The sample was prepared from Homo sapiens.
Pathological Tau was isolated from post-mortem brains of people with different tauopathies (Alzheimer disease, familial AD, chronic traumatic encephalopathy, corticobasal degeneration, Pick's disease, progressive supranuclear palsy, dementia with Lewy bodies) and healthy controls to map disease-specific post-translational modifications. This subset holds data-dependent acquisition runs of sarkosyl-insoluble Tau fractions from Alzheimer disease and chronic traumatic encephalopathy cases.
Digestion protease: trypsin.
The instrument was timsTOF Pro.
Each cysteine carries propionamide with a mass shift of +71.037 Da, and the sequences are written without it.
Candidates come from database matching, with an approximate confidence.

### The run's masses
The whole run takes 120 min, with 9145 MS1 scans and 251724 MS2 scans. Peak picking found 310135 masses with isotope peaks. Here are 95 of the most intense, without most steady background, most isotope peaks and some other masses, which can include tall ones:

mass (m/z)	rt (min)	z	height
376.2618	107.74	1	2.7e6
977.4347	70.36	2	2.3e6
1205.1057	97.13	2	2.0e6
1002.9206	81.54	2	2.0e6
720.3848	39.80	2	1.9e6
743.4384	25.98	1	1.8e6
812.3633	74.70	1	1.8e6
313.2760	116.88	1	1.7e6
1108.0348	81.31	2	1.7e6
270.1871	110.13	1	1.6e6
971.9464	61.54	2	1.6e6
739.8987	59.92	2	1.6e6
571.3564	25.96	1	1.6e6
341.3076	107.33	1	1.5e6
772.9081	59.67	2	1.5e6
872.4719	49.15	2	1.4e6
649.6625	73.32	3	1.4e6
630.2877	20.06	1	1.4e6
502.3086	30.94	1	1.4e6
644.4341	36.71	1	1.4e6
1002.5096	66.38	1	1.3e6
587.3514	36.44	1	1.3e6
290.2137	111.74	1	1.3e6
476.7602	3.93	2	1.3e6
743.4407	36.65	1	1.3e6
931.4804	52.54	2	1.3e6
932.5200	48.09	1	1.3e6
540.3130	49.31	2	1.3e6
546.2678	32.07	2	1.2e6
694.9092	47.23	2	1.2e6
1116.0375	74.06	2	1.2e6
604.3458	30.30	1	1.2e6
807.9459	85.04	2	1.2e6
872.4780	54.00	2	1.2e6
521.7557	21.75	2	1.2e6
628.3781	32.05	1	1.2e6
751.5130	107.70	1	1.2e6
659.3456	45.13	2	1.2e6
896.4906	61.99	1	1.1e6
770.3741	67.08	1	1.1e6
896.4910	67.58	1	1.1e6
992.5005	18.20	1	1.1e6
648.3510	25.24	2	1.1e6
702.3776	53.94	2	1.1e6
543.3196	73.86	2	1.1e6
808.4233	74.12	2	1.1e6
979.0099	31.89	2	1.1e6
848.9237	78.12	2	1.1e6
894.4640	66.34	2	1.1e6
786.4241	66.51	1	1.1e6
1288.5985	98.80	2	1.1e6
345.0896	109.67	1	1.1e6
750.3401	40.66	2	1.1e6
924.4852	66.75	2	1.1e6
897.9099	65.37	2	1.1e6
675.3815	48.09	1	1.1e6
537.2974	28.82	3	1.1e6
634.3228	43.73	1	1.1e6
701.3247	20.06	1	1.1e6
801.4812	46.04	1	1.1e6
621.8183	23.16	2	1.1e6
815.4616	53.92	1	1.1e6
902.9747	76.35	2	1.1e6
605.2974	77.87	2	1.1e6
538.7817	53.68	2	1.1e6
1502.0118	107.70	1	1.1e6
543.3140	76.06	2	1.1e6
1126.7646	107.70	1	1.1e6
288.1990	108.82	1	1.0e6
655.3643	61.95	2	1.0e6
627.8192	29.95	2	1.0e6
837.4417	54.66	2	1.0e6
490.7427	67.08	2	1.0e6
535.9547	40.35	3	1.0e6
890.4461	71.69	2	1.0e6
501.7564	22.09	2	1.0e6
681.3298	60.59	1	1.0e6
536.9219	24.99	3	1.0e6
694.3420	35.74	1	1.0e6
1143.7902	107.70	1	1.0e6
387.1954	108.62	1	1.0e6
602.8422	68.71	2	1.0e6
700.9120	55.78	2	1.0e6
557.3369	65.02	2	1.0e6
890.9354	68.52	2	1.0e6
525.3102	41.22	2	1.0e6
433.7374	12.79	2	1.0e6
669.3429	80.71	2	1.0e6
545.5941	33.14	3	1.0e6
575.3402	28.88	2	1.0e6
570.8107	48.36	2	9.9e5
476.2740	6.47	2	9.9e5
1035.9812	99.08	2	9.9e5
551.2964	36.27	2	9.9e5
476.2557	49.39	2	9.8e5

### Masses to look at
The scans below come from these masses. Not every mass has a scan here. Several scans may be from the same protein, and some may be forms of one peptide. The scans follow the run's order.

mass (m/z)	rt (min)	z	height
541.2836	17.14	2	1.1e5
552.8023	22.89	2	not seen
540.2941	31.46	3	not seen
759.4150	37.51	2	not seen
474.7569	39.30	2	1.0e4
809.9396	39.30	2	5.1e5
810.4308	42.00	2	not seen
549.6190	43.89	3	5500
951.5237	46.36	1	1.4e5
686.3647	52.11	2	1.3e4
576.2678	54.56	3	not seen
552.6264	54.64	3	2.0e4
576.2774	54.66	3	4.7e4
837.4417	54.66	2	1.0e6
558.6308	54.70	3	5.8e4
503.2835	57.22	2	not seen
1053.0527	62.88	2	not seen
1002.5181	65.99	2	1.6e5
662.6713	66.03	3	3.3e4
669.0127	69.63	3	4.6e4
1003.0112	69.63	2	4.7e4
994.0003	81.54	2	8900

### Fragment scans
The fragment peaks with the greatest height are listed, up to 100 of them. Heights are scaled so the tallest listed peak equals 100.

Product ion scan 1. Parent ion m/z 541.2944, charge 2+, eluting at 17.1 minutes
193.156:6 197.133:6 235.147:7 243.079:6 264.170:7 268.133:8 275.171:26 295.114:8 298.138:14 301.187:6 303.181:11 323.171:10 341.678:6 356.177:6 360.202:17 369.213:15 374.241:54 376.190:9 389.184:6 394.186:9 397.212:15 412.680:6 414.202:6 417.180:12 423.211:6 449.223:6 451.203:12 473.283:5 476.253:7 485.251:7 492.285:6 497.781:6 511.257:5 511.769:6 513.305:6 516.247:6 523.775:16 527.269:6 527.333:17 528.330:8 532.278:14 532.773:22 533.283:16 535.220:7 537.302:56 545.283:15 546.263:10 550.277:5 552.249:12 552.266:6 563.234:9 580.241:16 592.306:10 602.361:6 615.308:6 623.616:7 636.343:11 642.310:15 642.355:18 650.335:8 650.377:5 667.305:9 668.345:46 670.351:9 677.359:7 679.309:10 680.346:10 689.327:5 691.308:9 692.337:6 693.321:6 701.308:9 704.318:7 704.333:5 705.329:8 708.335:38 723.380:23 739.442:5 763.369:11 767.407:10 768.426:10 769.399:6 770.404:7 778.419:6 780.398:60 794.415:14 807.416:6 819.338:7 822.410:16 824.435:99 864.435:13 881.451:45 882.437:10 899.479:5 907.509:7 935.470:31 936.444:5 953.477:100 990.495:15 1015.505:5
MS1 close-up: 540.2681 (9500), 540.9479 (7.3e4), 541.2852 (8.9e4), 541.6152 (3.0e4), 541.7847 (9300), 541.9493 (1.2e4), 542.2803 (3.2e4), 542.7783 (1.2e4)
Identified fragments: y3 +GAK (275.171), y4 +V (374.241), y5 +Y (537.302), y6 +M (668.345), y7 +V (767.407), y8 +G (824.435), y9 +E (953.477), b5 (545.283), b6 +Y (708.335), b7 +V (807.416), b8 +G (864.435), b9 +A (935.470), y9-NH3 (936.444), b3-NH3 (298.138), b4-NH3 (397.212), b5-H2O (527.269), b6-NH3 (691.308), a6 (680.346), prec-H2O²⁺ (532.278), prec-NH3²⁺ (532.773), internal MY (295.114), internal EGVM (417.180), internal GVMY (451.203)
Top candidate: KEGVMYVGAK
Conf.: 0.99

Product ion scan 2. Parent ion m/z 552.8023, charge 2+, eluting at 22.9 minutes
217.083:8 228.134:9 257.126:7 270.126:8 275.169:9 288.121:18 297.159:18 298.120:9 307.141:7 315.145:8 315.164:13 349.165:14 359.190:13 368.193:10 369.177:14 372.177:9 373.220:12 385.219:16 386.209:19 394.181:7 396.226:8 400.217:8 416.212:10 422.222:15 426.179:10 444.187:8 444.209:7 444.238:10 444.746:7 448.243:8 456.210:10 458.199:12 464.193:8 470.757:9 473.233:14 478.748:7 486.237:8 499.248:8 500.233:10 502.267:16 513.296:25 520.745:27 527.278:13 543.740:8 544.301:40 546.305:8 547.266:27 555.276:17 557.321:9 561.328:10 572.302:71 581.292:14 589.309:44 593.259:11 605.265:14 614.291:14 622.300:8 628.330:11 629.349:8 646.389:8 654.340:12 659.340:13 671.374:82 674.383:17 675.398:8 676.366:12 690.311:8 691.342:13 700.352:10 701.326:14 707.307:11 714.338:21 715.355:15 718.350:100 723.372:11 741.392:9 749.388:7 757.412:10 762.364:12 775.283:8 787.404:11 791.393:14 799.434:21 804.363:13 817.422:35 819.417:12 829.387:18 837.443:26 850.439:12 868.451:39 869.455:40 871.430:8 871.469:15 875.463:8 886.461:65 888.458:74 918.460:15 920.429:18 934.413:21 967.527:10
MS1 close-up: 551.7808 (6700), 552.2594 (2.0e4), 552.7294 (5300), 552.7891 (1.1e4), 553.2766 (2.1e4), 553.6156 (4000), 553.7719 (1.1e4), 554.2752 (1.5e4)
Identified fragments: y8 (875.463), y9²⁺ +K (502.267), b3 +TKE (359.190), b4 +N (473.233), b5 +V (572.302), b6 +V (671.374), b7 +Q (799.434), b7²⁺ (400.217), b8 +S (886.461), y4-H2O (416.212), b4-NH3 (456.210), b5-NH3 (555.276), b6-NH3 (654.340), b8-H2O (868.451), b9-H2O (967.527), internal VQS (315.164), b8-H2O iso1 (869.455)
Top candidate: TKENVVQSVT
Conf.: 0.99

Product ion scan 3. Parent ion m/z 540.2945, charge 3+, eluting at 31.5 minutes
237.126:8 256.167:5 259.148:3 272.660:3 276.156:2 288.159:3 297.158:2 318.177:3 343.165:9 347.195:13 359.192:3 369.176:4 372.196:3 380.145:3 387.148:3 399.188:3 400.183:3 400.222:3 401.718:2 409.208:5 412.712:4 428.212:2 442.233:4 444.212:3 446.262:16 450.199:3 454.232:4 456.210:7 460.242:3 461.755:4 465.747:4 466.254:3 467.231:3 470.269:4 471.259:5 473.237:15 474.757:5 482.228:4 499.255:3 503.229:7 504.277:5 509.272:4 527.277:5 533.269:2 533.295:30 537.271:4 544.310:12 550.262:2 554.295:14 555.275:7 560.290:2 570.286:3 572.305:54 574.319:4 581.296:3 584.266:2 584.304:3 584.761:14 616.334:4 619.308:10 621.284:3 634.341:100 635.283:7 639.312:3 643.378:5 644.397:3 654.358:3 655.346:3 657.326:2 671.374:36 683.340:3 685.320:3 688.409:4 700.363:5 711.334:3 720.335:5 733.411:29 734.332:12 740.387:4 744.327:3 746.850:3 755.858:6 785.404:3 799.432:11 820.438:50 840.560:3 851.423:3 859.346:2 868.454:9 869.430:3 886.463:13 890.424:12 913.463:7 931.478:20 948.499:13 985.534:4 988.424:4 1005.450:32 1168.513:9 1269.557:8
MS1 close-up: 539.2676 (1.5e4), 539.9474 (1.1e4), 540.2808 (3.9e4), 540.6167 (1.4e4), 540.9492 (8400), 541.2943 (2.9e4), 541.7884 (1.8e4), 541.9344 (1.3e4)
Compared with scan 2, this peptide measures about 514.27 Da heavier. The peaks in common include scan 2's b3, b4, b5, b6, b7, b7²⁺ and b8.
Identified fragments: y2 +EK (276.156), y3 +A (347.195), y4 +V (446.262), y5 +S (533.295), y6 +T (634.341), y7 +V (733.411), y8 +S (820.438), y9 +Q (948.499), y9²⁺ (474.757), b3 +TKE (359.192), b4 +N (473.237), b4²⁺ (237.126), b5 +V (572.305), b6 +V (671.374), b7 +Q (799.432), b7²⁺ (400.222), b8 +S (886.463), b9 +V (985.534), y6-H2O (616.334), y8-H2O²⁺ (401.718), y9-NH3 (931.478), y9-H2O²⁺ (465.747), b4-NH3 (456.210), b5-H2O (554.295), b5-NH3 (555.275), b8-H2O (868.454), b8-NH3 (869.430), a5 (544.310), a6 (643.378), internal ENVV (442.233), internal KENV (471.259)
Top candidate: TKENVVQSVTSVAEK
Conf.: 0.99

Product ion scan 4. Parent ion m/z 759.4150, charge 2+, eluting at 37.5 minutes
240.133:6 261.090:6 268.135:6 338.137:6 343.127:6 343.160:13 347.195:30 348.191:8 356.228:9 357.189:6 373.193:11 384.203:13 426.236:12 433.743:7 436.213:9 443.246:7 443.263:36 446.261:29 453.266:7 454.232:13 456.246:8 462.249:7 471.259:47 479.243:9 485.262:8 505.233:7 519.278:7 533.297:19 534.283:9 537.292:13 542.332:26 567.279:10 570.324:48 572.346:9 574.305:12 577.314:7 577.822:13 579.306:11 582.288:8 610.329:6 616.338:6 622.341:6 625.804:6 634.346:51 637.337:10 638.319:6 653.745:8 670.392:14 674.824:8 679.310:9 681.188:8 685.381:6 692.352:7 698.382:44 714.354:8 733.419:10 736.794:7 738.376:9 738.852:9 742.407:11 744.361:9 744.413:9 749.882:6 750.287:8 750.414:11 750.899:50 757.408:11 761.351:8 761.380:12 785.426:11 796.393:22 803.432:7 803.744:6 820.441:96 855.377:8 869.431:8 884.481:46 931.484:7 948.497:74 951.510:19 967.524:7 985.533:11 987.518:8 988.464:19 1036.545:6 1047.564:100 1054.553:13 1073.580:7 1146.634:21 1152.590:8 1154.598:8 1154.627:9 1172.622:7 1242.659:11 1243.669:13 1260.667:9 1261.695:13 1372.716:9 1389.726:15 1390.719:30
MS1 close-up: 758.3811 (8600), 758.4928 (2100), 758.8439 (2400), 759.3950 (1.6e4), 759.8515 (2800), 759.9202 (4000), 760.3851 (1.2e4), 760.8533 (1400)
Against scan 3, this peptide measures about 101.05 Da lighter. Shared peaks include scan 3's y3, y4, y5, y6, y7, y8 and y9. Moved by the same mass: scan 3's b5 to 471.259 (b4 here), b6 to 570.324 (b5 here), b7 to 698.382 (b6 here), b8 to 785.426 (b7 here), b9 to 884.481 (b8 here).
Identified fragments: y3 +AEK (347.195), y4 +V (446.261), y5 +S (533.297), y6 +T (634.346), y7 +V (733.419), y8 +S (820.441), y9 +Q (948.497), y10 +V (1047.564), y11 +V (1146.634), y12 +N (1260.667), y13 +E (1389.726), b4 (471.259), b5 +V (570.324), b6 +Q (698.382), b7 +S (785.426), b8 +V (884.481), b9 +T (985.533), b12 +SVA (1242.659), y6-H2O (616.338), y9-NH3 (931.484), y12-NH3 (1243.669), y12-NH3²⁺ (622.341), y13-NH3 (1372.716), b2-H2O (240.133), b4-NH3 (454.232), b7-H2O²⁺ (384.203), b8-H2O²⁺ (433.743), b9-H2O (967.524), b10-H2O (1054.553), b11-NH3 (1154.598), b11-H2O²⁺ (577.314), a4 (443.263), a5 (542.332), a6 (670.392), prec-H2O²⁺ (750.414), prec-NH3²⁺ (750.899), internal ENV (343.160)
Top candidate: KENVVQSVTSVAEK
Conf.: 0.99

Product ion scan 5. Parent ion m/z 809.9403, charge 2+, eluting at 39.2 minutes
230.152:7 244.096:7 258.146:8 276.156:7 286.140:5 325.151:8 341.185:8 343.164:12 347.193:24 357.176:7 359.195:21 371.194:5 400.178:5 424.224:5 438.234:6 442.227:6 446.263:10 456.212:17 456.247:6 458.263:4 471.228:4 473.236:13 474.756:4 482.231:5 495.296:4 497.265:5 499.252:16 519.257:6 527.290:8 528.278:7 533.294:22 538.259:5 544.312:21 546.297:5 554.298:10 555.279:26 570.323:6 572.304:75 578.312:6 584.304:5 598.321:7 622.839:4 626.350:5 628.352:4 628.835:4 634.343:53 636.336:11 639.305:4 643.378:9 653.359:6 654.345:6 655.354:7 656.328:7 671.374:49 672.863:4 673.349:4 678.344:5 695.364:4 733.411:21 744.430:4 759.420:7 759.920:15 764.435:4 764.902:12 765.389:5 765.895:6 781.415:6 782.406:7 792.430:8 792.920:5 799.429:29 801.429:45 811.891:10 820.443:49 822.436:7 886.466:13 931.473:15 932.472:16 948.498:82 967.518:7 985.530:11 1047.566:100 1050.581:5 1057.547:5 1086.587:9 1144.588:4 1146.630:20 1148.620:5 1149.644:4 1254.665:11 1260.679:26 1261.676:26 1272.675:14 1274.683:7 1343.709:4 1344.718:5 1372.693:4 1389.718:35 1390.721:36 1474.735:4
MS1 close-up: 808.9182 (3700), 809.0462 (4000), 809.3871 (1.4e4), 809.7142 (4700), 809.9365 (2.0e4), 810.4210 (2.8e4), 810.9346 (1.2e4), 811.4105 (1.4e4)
The same neutral mass as scan 3, at another charge, but 8 min later. The peaks in common include scan 3's y3, y4, y5, y6, y7, y8, y9 and y9²⁺.
Identified fragments: y2 +EK (276.156), y3 +A (347.193), y4 +V (446.263), y5 +S (533.294), y6 +T (634.343), y7 +V (733.411), y8 +S (820.443), y9 +Q (948.498), y9²⁺ (474.756), y10 +V (1047.566), y11 +V (1146.630), y12 +N (1260.679), y13 +E (1389.718), y13²⁺ (695.364), y14²⁺ +K (759.420), b2 +TK (230.152), b3 +E (359.195), b4 +N (473.236), b5 +V (572.304), b6 +V (671.374), b7 +Q (799.429), b8 +S (886.466), b9 +V (985.530), b10 +T (1086.587), b12 +SV (1272.675), b13 +A (1343.709), y2-H2O (258.146), y9-NH3 (931.473), y13-NH3 (1372.693), b3-H2O (341.185), b4-NH3 (456.212), b5-H2O (554.298), b5-NH3 (555.279), b6-H2O (653.359), b6-NH3 (654.345), b7-H2O (781.415), b7-NH3 (782.406), b9-H2O (967.518), b11-H2O²⁺ (578.312), b12-H2O (1254.665), a5 (544.312), a6 (643.378), prec-NH3²⁺ (801.429), internal EN (244.096), internal ENV-H2O (325.151), internal ENV (343.164), internal ENVV (442.227), y9-NH3 iso1 (932.472), y12 iso1 (1261.676), b13 iso1 (1344.718), y13 iso1 (1390.721)
Top candidate: TKENVVQSVTSVAEK
Conf.: 0.99

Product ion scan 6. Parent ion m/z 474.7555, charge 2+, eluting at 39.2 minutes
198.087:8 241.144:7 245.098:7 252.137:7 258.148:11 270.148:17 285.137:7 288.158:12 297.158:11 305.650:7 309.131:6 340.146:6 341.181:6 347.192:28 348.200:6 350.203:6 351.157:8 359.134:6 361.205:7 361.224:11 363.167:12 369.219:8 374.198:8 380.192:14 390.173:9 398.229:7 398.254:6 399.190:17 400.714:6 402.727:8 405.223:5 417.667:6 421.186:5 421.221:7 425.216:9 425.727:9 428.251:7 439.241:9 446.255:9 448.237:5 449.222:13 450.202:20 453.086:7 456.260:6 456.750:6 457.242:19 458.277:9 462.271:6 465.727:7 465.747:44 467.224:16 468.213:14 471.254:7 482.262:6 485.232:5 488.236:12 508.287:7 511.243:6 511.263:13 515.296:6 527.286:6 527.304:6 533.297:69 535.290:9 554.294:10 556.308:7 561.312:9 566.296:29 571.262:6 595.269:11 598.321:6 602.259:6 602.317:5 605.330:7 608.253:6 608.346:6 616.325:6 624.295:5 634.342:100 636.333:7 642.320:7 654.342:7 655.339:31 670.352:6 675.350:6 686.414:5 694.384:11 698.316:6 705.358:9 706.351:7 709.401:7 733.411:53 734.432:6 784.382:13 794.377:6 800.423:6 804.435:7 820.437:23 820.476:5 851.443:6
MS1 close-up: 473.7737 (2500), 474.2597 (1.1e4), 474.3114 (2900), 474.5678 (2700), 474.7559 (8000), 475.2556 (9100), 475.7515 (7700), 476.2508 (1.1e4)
Compared with scan 4, this peptide measures about 569.32 Da lighter. The peaks in common include that scan's y3, y4, y5, y6, y7 and y8.
Identified fragments: y3 +AEK (347.192), y4 +V (446.255), y5 +S (533.297), y6 +T (634.342), y7 +V (733.411), y8 +S (820.437), b6 (602.317), y2-H2O (258.148), y4-H2O (428.251), y6-H2O (616.325), b2-H2O (198.087), b3-H2O (297.158), b4-NH3 (399.190), b5-H2O (485.232), b7-H2O (655.339), b8-H2O (784.382), prec-H2O²⁺ (465.747), internal SVT-H2O (270.148), internal SVT (288.158)
Top candidate: QSVTSVAEK
Conf.: 0.99

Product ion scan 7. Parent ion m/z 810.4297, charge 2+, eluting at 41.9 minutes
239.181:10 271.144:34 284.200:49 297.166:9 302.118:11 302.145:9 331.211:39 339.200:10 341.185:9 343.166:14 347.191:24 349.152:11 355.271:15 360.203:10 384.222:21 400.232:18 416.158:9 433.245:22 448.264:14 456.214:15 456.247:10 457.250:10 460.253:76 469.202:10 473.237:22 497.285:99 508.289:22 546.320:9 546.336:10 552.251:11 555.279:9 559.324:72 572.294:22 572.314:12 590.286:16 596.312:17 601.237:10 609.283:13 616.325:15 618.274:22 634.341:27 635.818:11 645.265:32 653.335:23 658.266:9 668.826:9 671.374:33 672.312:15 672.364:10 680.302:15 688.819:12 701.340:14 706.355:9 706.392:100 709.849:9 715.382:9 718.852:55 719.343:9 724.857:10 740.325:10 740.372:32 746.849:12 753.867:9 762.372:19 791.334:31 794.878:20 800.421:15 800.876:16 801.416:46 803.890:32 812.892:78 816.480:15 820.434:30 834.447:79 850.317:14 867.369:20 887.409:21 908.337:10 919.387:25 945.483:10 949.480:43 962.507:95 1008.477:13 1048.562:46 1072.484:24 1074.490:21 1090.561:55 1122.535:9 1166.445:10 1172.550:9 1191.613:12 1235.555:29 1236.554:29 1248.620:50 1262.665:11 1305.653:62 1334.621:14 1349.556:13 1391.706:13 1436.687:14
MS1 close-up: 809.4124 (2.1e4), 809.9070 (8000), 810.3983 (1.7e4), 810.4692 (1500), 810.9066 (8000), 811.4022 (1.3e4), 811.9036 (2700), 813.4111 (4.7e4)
Relative to scan 5, the neutral mass is about 0.98 Da heavier. Recurring here: that scan's b4, b5, b6, y3, y6 and y8. Shifted by that mass: that scan's b7 to 800.421, y9 to 949.480, y10 to 1048.562.
Identified fragments: y3 +AEK (347.191), y6 +TSV (634.341), y8 +SV (820.434), y9 +Q[+0.9840] (949.480), y10 +V (1048.562), b4 (473.237), b5 +V (572.294), b6 +V (671.374), b7 +Q[+0.9840] (800.421), y6-H2O (616.325), b3-H2O (341.185), b4-NH3 (456.214), b5-NH3 (555.279), prec-H2O²⁺ (801.416)
Top candidate: TKENVVQ[+0.9840]SVTSVAEK
Conf.: 0.75
Runners-up: something else (0.25)

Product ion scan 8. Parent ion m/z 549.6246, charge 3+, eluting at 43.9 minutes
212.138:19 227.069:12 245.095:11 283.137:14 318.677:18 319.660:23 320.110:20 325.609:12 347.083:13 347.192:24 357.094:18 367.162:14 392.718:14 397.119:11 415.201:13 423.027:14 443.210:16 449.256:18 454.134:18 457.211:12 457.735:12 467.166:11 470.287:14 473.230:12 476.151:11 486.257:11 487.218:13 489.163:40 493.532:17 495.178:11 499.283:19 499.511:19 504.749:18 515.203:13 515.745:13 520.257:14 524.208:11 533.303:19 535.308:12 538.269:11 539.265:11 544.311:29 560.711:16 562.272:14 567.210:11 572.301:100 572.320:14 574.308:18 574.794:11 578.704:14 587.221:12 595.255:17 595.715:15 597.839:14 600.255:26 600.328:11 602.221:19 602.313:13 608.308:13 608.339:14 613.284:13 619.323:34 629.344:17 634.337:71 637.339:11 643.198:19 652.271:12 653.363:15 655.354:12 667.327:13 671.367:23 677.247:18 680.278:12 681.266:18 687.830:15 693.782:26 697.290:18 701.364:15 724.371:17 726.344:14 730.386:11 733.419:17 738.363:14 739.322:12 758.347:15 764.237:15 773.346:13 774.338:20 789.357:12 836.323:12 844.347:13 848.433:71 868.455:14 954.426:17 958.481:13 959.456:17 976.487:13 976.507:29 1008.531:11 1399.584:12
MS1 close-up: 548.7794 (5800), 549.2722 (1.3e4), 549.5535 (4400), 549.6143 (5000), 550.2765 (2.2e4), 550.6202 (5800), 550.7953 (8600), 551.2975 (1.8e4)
Against scan 5, this peptide measures about 27.99 Da heavier. The peaks in common include that scan's b4, b5, b6, y3, y5, y6 and y7. Moved by the same mass: scan 5's y8 to 848.433, y9 to 976.487.
Identified fragments: y3 +AEK (347.192), y5 +SV (533.303), y6 +T (634.337), y7 +V (733.419), y8 +S[+27.9949] (848.433), y9 +Q (976.487), b4 (473.230), b5 +V (572.301), b6 +V (671.367), b8²⁺ +QS[+27.9949] (457.735), y9-H2O (958.481), y9-NH3 (959.456), b2-H2O (212.138), b6-H2O (653.363), a5 (544.311)
Top candidate: TKENVVQS[+27.9949]VTSVAEK
Conf.: 0.90

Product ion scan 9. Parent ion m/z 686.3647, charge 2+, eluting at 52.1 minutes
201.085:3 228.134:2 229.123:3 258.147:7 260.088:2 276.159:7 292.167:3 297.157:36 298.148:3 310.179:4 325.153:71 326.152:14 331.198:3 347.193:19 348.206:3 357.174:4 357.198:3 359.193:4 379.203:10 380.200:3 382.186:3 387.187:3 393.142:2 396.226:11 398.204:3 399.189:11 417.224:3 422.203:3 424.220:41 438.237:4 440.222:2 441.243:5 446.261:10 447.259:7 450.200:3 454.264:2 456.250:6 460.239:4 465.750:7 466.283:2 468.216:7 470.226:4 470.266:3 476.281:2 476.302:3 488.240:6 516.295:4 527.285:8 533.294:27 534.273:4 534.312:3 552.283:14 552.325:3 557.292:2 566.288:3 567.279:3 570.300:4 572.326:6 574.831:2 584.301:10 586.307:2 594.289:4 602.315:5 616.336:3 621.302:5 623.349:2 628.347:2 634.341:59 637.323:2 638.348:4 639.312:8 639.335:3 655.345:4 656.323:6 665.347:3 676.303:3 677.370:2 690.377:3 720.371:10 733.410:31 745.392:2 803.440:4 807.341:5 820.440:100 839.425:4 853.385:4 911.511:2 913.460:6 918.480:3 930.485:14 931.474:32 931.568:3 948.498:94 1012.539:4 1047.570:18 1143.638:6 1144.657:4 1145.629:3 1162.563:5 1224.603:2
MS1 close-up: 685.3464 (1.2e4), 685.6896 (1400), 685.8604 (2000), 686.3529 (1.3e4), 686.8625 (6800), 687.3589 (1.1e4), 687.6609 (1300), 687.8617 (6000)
Against scan 4, this peptide measures about 146.10 Da lighter. Shared peaks include scan 4's y3, y4, y5, y6, y7, y8, y9 and y10. Shifted by that mass: scan 4's b4 to 325.153 (b3 here), b5 to 424.220 (b4 here), b6 to 552.283 (b5 here), b7 to 639.312 (b6 here), b9 to 839.425 (b8 here).
Identified fragments: y2 +EK (276.159), y3 +A (347.193), y4 +V (446.261), y5 +S (533.294), y6 +T (634.341), y7 +V (733.410), y8 +S (820.440), y9 +Q (948.498), y10 +V (1047.570), b3 +[-18.0106]-ENV (325.153), b4 +V (424.220), b5 +Q (552.283), b6 +S (639.312), b8 +VT (839.425), y2-H2O (258.147), y6-H2O (616.336), y9-H2O (930.485), y9-NH3 (931.474), y9-H2O²⁺ (465.750), b5-H2O (534.273), b6-H2O (621.302), b7-H2O (720.371), a3 (297.157), a4 (396.226), internal AE (201.085), internal VQ (228.134), internal TSVA (359.193), internal SVAE (387.187)
Top candidate: [-18.0106]-ENVVQSVTSVAEK
Conf.: 0.75
Runners-up: something else (0.25)

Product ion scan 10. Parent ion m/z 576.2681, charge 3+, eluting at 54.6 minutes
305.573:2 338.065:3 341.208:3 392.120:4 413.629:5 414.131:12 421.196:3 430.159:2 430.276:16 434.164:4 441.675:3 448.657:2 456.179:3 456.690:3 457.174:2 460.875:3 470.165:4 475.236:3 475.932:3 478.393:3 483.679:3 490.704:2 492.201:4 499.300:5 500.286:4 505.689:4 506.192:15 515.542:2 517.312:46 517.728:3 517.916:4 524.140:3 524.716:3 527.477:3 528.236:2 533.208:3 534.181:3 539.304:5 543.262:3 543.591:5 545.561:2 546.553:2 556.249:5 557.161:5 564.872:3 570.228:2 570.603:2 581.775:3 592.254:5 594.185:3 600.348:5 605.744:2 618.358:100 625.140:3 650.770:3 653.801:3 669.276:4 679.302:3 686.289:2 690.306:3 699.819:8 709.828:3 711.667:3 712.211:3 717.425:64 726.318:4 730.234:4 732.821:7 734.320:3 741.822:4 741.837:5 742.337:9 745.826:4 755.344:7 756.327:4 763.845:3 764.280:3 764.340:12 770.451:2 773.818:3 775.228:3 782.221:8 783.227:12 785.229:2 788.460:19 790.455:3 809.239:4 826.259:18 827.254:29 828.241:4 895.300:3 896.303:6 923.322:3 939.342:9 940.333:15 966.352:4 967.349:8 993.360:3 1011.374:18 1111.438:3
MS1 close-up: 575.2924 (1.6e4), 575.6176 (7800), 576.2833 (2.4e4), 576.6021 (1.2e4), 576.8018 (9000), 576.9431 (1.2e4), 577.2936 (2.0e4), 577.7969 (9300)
Identified fragments: y4 (430.276), y5 +S (517.312), y6 +T (618.358), y7 +V (717.425), y8 +A (788.460), y14²⁺ (763.845), b6 (712.211), b7 +N (826.259), b8 +I (939.342), y5-H2O (499.300), y5-NH3 (500.286), y6-H2O (600.348), y8-H2O (770.451), y13-H2O²⁺ (690.306), b9-NH3 (993.360), prec-NH3³⁺ (570.603)
Top candidate: TVEEAENIAVTSGVVR, carrying an iron(III) ion in place of three protons (+52.911 Da) at an undetermined site
Conf.: 0.90

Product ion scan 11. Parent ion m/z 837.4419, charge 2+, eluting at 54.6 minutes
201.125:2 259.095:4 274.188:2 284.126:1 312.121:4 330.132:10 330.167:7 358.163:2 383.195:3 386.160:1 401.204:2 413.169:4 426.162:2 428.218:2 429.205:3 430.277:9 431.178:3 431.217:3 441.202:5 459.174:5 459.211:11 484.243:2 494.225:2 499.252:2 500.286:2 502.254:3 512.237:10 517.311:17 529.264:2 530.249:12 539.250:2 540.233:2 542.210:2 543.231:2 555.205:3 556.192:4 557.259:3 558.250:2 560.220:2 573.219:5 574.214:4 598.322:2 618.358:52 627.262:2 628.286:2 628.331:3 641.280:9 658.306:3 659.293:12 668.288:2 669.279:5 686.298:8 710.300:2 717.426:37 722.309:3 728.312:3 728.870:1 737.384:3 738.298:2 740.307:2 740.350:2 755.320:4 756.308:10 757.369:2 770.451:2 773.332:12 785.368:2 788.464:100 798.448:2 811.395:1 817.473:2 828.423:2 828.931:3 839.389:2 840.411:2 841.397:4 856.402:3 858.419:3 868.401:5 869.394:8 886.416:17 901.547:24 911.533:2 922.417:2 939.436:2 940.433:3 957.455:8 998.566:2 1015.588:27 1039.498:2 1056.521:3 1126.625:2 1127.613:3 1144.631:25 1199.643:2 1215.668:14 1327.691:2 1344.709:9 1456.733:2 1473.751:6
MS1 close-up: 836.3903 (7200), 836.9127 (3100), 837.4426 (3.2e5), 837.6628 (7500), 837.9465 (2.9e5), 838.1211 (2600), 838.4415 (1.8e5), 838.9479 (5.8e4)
Relative to scan 10, the neutral mass is about 52.91 Da lighter. Recurring here: scan 10's y4, y5, y6, y7 and y8. Moved by the same mass, divided by the ion's charge: that scan's b6 to 659.293, b7 to 773.332, b8 to 886.416, y14²⁺ to 737.384.
Identified fragments: y2 +VR (274.188), y4 +GV (430.277), y5 +S (517.311), y6 +T (618.358), y7 +V (717.426), y8 +A (788.464), y9 +I (901.547), y10 +N (1015.588), y11 +E (1144.631), y12 +A (1215.668), y13 +E (1344.709), y14 +E (1473.751), y14²⁺ (737.384), b2 +TV (201.125), b3 +E (330.167), b4 +E (459.211), b5 +A (530.249), b6 +E (659.293), b7 +N (773.332), b8 +I (886.416), b9 +A (957.455), b10 +V (1056.521), y5-NH3 (500.286), y8-H2O (770.451), y10-NH3 (998.566), y11-H2O (1126.625), y11-NH3 (1127.613), y13-NH3 (1327.691), y14-NH3 (1456.733), y14-NH3²⁺ (728.870), b4-H2O (441.202), b5-H2O (512.237), b6-H2O (641.280), b7-H2O (755.320), b7-NH3 (756.308), b8-H2O (868.401), b8-NH3 (869.394), b9-H2O (939.436), b9-NH3 (940.433), b10-NH3 (1039.498), a4 (431.217), a5 (502.254), a8 (858.419), prec-H2O²⁺ (828.423), prec-NH3²⁺ (828.931), internal EEA-H2O (312.121), internal EEA (330.132), internal VEE (358.163), internal AENI (428.218), internal EEAE (459.174)
Top candidate: TVEEAENIAVTSGVVR
Conf.: 0.99

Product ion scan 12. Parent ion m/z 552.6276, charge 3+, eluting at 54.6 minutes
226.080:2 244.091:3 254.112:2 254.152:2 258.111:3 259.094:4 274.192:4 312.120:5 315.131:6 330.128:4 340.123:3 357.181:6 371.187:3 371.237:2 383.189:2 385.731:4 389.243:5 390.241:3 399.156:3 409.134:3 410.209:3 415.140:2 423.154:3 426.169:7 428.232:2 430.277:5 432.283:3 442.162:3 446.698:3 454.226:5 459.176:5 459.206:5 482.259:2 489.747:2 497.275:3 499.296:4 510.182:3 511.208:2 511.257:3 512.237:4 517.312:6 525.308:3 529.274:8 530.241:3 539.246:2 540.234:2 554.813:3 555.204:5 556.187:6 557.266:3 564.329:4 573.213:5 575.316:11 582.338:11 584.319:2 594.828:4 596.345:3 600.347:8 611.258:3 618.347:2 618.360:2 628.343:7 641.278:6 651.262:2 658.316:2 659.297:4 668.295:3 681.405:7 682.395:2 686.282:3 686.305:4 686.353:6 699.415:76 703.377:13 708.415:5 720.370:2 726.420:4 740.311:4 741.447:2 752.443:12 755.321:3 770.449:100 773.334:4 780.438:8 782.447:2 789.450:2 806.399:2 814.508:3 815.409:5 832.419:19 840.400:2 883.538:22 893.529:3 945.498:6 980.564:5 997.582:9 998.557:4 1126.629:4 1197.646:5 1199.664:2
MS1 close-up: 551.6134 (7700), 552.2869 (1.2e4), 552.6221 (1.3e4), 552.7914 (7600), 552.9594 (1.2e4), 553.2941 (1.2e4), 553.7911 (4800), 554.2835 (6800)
Relative to scan 11, this peptide measures about 18.01 Da lighter. Shared peaks include scan 11's b4, b5, b6, b7, y2, y4 and y5. Shifted by that mass: scan 11's y6 to 600.347, y7 to 699.415, y8 to 770.449, y9 to 883.538, y10 to 997.582.
Identified fragments: y2 +VR (274.192), y4 +GV (430.277), y5 +S (517.312), y6 +T[-18.0106] (600.347), y7 +V (699.415), y8 +A (770.449), y8²⁺ (385.731), y9 +I (883.538), y10 +N (997.582), y10²⁺ (499.296), y11 +E (1126.629), y12 +A (1197.646), b4 (459.206), b5 +A (530.241), b6 +E (659.297), b7 +N (773.334), y6-H2O (582.338), y7-H2O (681.405), y7-NH3 (682.395), y8-H2O (752.443), y10-NH3 (980.564), y11-H2O²⁺ (554.813), b5-H2O (512.237), b6-H2O (641.278), b7-H2O (755.321), internal EN (244.091), internal AVT[-18.0106] (254.152), internal EE (259.094), internal EEA-H2O (312.120), internal AEN (315.131), internal EEA (330.128), internal EEAE (459.176)
Top candidate: TVEEAENIAVT[-18.0106]SGVVR
Conf.: 0.85
Runners-up: something else (0.15)

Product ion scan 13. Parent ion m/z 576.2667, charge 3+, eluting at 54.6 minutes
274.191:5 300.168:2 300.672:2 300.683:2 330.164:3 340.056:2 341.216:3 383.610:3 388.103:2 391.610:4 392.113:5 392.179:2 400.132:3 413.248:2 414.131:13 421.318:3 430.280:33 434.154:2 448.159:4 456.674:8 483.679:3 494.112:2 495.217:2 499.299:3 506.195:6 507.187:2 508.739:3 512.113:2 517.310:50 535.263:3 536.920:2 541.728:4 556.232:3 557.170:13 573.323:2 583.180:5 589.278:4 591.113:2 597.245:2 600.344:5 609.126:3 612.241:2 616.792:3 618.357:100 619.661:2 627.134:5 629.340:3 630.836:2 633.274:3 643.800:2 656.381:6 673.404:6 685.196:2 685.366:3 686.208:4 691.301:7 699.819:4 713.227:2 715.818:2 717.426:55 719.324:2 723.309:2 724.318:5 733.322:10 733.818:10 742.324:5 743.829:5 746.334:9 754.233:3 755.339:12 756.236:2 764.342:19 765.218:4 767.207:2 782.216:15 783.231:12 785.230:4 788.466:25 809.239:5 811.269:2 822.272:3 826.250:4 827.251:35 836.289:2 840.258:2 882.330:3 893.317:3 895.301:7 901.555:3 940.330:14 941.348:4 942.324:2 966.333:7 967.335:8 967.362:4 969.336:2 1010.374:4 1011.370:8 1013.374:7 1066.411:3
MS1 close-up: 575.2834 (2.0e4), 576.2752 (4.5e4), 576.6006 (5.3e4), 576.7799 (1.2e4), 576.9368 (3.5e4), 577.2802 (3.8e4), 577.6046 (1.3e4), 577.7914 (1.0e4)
The same precursor as scan 10 and at about the same time. Shared peaks include scan 10's b7, y4, y5, y6, y7 and y8.
Identified fragments: y2 +VR (274.191), y4 +GV (430.280), y5 +S (517.310), y6 +T (618.357), y7 +V (717.426), y8 +A (788.466), y9 +I (901.555), b3 +TVE (330.164), b4 +E[+52.9115] (512.113), b7 +AEN (826.250), b9 +IA (1010.374), y4-NH3 (413.248), y5-H2O (499.299), y6-H2O (600.344), y6-H2O²⁺ (300.672), b4-H2O (494.112)
Top candidate: TVEEAENIAVTSGVVR plus an iron(III) ion in place of three protons (+52.911 Da), site not determined
Conf.: 0.90

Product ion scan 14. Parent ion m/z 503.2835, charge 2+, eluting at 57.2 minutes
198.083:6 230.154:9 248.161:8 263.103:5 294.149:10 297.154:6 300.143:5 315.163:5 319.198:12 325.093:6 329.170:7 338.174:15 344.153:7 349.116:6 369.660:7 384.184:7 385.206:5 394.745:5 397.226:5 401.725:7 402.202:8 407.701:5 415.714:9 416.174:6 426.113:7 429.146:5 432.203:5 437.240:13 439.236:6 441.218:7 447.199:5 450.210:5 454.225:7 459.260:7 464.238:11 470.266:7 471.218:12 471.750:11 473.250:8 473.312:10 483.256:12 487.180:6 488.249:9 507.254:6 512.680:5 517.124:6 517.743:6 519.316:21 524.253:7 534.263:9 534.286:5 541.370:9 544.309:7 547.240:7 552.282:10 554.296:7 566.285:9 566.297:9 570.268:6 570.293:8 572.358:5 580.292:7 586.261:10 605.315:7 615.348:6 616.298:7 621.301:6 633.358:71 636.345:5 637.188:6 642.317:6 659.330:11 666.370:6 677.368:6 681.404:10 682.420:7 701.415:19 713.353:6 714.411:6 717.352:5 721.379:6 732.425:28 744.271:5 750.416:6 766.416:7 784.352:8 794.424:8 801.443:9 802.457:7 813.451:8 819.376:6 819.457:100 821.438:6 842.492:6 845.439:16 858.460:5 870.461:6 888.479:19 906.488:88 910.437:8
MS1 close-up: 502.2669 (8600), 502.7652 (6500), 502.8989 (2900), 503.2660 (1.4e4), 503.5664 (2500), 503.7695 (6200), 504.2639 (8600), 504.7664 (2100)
Identified fragments: y2 +TK (248.161), y3 +A (319.198), y5 +TV (519.316), y6 +N (633.358), y7 +V (732.425), y8 +S (819.457), y9 +S (906.488), y6-H2O (615.348), y7-H2O (714.411), y8-H2O (801.443), y9-H2O (888.479), b6-H2O (570.293), internal SVNT (402.202)
Top candidate: VSSVNTVATK
Conf.: 0.99

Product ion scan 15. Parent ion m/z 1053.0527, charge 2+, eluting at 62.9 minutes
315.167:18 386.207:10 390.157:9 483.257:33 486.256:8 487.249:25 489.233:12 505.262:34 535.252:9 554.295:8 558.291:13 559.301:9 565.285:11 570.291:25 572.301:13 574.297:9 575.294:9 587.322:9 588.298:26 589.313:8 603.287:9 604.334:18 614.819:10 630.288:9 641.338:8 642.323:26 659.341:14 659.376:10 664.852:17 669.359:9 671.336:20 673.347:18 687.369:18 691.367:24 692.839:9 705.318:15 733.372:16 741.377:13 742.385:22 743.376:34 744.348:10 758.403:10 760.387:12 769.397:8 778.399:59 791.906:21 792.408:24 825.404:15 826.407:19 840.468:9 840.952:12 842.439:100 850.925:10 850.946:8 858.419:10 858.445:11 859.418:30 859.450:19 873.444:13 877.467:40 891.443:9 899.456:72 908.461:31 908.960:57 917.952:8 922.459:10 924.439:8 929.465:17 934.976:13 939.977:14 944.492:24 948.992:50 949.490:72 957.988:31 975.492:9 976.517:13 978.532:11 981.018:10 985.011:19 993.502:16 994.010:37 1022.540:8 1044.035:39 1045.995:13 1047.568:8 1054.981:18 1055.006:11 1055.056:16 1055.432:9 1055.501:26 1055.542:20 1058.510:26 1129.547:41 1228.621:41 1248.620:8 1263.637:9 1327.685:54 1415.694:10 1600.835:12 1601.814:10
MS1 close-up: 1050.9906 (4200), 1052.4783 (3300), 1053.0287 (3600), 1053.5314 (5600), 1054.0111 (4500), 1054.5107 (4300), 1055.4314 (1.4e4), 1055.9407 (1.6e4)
Identified fragments: y5 (505.262), y6 +V (604.334), y7 +S (691.367), y8 +S (778.399), y9 +V (877.467), y10 +V (976.517), y11 +A (1047.568), y13 +SE (1263.637), b4 (487.249), b5 +A (558.291), b7 +NA (743.376), b8 +V (842.439), b9 +S (929.465), b10 +E (1058.510), b11 +A (1129.547), b11²⁺ (565.285), b12 +V (1228.621), b12²⁺ (614.819), b13 +V (1327.685), b16 +SSV (1600.835), b18²⁺ +NT (908.461), b19²⁺ +V (957.988), b20²⁺ +A (993.502), y7-H2O (673.347), y8-H2O (760.387), y9-H2O (859.450), y17-NH3 (1601.814), y20-NH3²⁺ (994.010), b8-NH3 (825.404), b15-H2O²⁺ (742.385), b16-H2O²⁺ (791.906), b16-NH3²⁺ (792.408), b18-H2O²⁺ (899.456), b19-H2O²⁺ (948.992), b19-NH3²⁺ (949.490), b20-NH3²⁺ (985.011), prec-H2O²⁺ (1044.035), internal VNT (315.167), internal KEQ (386.207), b18²⁺ iso1 (908.960)
Top candidate: TKEQANAVSEAVVSSVNTVAT
Conf.: 0.99

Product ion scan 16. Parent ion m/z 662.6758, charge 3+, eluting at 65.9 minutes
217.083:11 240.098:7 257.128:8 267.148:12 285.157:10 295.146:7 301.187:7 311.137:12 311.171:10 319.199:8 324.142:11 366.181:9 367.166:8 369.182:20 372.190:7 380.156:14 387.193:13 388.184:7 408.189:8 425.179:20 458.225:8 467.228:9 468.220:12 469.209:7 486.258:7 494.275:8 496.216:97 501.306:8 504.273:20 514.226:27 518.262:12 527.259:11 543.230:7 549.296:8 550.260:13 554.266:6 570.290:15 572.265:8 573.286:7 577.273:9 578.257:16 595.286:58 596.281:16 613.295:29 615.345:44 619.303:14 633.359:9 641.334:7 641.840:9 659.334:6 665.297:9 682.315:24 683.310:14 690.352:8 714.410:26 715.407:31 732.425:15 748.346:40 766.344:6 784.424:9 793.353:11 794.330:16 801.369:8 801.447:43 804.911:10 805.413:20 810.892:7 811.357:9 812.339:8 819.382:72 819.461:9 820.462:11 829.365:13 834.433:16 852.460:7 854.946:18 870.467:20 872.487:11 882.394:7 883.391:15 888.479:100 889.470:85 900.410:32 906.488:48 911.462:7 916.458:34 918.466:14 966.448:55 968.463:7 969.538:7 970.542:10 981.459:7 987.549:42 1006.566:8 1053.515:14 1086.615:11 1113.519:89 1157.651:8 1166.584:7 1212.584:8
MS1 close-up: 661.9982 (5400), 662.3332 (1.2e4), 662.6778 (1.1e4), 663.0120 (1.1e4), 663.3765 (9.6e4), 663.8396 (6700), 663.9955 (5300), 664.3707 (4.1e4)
Identified fragments: none made
Top candidate: none found

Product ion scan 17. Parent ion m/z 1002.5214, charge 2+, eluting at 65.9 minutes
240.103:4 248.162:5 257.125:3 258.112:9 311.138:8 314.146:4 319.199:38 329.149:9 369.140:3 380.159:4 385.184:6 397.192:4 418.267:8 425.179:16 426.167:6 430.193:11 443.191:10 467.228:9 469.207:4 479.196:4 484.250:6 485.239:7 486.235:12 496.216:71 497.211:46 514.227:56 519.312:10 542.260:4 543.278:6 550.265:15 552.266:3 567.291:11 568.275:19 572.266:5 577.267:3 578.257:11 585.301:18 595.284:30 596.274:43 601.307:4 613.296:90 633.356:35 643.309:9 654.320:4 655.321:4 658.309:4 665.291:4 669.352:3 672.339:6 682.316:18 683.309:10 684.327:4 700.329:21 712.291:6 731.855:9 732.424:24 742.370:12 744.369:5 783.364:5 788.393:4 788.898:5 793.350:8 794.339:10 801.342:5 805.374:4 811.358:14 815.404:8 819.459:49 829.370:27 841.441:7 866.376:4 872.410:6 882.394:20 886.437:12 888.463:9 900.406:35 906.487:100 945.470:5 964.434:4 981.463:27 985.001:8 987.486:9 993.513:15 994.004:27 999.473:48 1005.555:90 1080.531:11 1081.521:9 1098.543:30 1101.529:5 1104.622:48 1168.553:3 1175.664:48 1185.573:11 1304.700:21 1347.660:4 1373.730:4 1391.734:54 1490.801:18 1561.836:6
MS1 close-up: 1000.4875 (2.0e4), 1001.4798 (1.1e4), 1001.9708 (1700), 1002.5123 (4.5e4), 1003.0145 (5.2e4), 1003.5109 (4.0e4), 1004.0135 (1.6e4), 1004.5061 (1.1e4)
Against scan 14, this peptide measures about 998.48 Da heavier. The peaks in common include that scan's y2, y3, y5, y6, y7, y8 and y9.
Identified fragments: y2 +TK (248.162), y3 +A (319.199), y4 +V (418.267), y5 +T (519.312), y6 +N (633.356), y7 +V (732.424), y8 +S (819.459), y9 +S (906.487), y10 +V (1005.555), y11 +V (1104.622), y12 +A (1175.664), y13 +E (1304.700), y14 +S (1391.734), y15 +V (1490.801), y16 +A (1561.836), b2 +EQ (258.112), b3 +A (329.149), b4 +N (443.191), b5 +A (514.227), b6 +V (613.296), b7 +S (700.329), b8 +E (829.370), b9 +A (900.406), b10 +V (999.473), b11 +V (1098.543), b12 +S (1185.573), y9-H2O (888.463), y14-H2O (1373.730), b3-H2O (311.138), b4-H2O (425.179), b4-NH3 (426.167), b5-H2O (496.216), b6-H2O (595.284), b6-NH3 (596.274), b7-H2O (682.316), b7-NH3 (683.309), b8-H2O (811.358), b9-H2O (882.394), b10-H2O (981.463), b11-H2O (1080.531), b11-NH3 (1081.521), b12-NH3 (1168.553), a6 (585.301), a9 (872.410), prec-H2O²⁺ (993.513), prec-NH3²⁺ (994.004), internal ANA (257.125), internal QAN (314.146), internal QANA (385.184)
Top candidate: EQANAVSEAVVSSVNTVATK
Conf.: 0.99

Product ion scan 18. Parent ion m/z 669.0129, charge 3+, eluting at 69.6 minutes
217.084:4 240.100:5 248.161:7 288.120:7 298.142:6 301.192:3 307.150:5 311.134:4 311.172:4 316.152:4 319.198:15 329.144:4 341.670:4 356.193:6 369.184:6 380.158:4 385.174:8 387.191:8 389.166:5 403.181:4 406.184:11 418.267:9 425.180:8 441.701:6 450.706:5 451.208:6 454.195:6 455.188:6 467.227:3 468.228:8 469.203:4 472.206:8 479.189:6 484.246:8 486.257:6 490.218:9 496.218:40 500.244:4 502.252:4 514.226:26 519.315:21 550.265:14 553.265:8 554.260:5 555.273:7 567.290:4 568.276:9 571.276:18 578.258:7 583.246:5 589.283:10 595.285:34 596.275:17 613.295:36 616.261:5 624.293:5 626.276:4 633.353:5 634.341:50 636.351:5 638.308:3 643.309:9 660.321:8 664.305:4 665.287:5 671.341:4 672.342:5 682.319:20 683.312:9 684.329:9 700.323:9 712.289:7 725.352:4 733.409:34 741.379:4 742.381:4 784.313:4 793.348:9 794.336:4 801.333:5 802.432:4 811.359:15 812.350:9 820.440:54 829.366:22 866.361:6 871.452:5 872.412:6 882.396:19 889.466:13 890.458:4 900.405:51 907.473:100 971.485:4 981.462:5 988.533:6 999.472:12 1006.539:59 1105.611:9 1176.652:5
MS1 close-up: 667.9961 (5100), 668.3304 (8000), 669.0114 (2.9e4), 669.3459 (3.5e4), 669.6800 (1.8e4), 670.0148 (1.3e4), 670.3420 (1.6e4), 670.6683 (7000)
Compared with scan 17, the neutral mass is about 0.99 Da heavier. Recurring here: that scan's b7, b8, b9, b10, y2, y3, y4 and y5. Moved by the same mass: that scan's y6 to 634.341, y7 to 733.409, y8 to 820.440, y9 to 907.473, y10 to 1006.539.
Identified fragments: y2 +TK (248.161), y3 +A (319.198), y4 +V (418.267), y5 +T (519.315), y6 +N[+0.9840] (634.341), y7 +V (733.409), y8 +S (820.440), y9 +S (907.473), y10 +V (1006.539), y11 +V (1105.611), y12 +A (1176.652), b3 +EQA (329.144), b5 +NA (514.226), b6 +V (613.295), b7 +S (700.323), b8 +E (829.366), b9 +A (900.405), b10 +V (999.472), y8-H2O (802.432), y9-H2O (889.466), y10-H2O (988.533), b2-H2O (240.100), b3-H2O (311.134), b4-H2O (425.180), b5-H2O (496.218), b6-H2O (595.285), b6-NH3 (596.275), b7-H2O (682.319), b8-H2O (811.359), b8-NH3 (812.350), b9-H2O (882.396), b10-H2O (981.462), a9 (872.412), a10 (971.485), internal SE (217.084), internal SEA (288.120), internal VSE-H2O (298.142), internal VSE (316.152), internal ANAV (356.193), internal SSVN[+0.9840] (389.166), internal SVN[+0.9840]T (403.181)
Top candidate: EQANAVSEAVVSSVN[+0.9840]TVATK
Conf.: 0.99

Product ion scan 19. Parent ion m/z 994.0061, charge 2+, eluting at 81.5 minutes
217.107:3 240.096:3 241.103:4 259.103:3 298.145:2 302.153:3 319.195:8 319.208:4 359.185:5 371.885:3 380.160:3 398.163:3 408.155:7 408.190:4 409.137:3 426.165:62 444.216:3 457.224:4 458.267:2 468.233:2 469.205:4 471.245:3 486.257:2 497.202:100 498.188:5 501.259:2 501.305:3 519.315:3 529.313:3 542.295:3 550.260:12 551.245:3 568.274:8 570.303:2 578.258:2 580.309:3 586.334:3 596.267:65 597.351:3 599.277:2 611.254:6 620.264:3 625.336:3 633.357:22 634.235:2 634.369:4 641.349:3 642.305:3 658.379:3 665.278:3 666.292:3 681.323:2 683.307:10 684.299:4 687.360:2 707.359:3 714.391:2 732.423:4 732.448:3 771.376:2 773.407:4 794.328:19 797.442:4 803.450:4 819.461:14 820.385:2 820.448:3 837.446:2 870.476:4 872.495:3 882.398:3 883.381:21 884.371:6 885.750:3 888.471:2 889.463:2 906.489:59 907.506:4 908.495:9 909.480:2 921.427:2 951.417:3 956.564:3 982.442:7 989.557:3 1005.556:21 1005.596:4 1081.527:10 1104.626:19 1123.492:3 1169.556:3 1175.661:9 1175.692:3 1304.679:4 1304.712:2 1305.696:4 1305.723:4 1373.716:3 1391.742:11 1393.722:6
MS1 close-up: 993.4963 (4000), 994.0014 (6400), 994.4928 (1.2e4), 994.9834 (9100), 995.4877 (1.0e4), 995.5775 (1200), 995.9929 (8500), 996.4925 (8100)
Relative to scan 17, the neutral mass is about 17.03 Da lighter. The peaks in common include scan 17's y7, y8, y9, y10, y11, y12, y13 and y14. Shifted by that mass: scan 17's b4 to 426.165, b5 to 497.202, b6 to 596.267, b7 to 683.307, b9 to 883.381.
Identified fragments: y3 +ATK (319.195), y5 +TV (519.315), y6 +N (633.357), y7 +V (732.423), y8 +S (819.461), y9 +S (906.489), y10 +V (1005.556), y11 +V (1104.626), y12 +A (1175.661), y13 +E (1304.712), y14 +S (1391.742), b4 (426.165), b5 +A (497.202), b6 +V (596.267), b7 +S (683.307), b9 +EA (883.381), b10 +V (982.442), b11 +V (1081.527), y5-H2O (501.305), y9-H2O (888.471), y9-NH3 (889.463), y14-H2O (1373.716), y14-H2O²⁺ (687.360), b2-H2O (240.096), b4-H2O (408.155), b4-NH3 (409.137), b6-H2O (578.258), b7-H2O (665.278), b8-H2O (794.328), a5 (469.205), a6 (568.274)
Top candidate: EQAN[-17.0265]AVSEAVVSSVNTVATK
Conf.: 0.65
Runners-up: EQ[-17.0265]ANAVSEAVVSSVNTVATK (0.05); something else (0.30)

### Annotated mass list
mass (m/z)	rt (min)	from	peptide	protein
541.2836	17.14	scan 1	KEGVMYVGAK	SNCG
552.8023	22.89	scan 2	TKENVVQSVT	SNCG
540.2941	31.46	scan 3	TKENVVQSVTSVAEK	SNCG
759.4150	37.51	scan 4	KENVVQSVTSVAEK	SNCG
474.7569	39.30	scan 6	QSVTSVAEK	SNCG
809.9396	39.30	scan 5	TKENVVQSVTSVAEK	SNCG
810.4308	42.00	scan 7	TKENVVQ[+0.9840]SVTSVAEK (uncertain)	SNCG, if the peptide is right
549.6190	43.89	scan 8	TKENVVQS[+27.9949]VTSVAEK	SNCG
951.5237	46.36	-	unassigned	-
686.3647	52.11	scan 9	[-18.0106]-ENVVQSVTSVAEK (uncertain)	SNCG, if the peptide is right
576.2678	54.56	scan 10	TVEEAENIAVTSGVVR plus an iron(III) ion in place of three protons (+52.911 Da), site not determined	SNCG
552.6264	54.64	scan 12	TVEEAENIAVT[-18.0106]SGVVR	SNCG
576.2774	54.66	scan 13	TVEEAENIAVTSGVVR with an iron(III) ion in place of three protons (+52.911 Da); the site is not settled	SNCG
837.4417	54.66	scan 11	TVEEAENIAVTSGVVR	SNCG
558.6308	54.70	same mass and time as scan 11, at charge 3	TVEEAENIAVTSGVVR	SNCG
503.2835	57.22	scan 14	VSSVNTVATK	SNCG
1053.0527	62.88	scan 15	TKEQANAVSEAVVSSVNTVAT	SNCG
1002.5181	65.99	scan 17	EQANAVSEAVVSSVNTVATK	SNCG
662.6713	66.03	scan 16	unassigned	-
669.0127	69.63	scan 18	EQANAVSEAVVSSVN[+0.9840]TVATK	SNCG
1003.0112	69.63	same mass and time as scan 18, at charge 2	EQANAVSEAVVSSVN[+0.9840]TVATK	SNCG
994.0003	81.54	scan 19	EQAN[-17.0265]AVSEAVVSSVNTVATK (uncertain)	SNCG, if the peptide is right

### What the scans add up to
- Scans 1, 2, 3, 4, 5, 6, 8, 10, 11, 12, 13, 14, 15, 17 and 18: 9 peptides of Gamma-synuclein (SNCG, O76070). These scans cover residues 34-96 of its 127 residues. Scans 7, 9 and 19 may belong here too.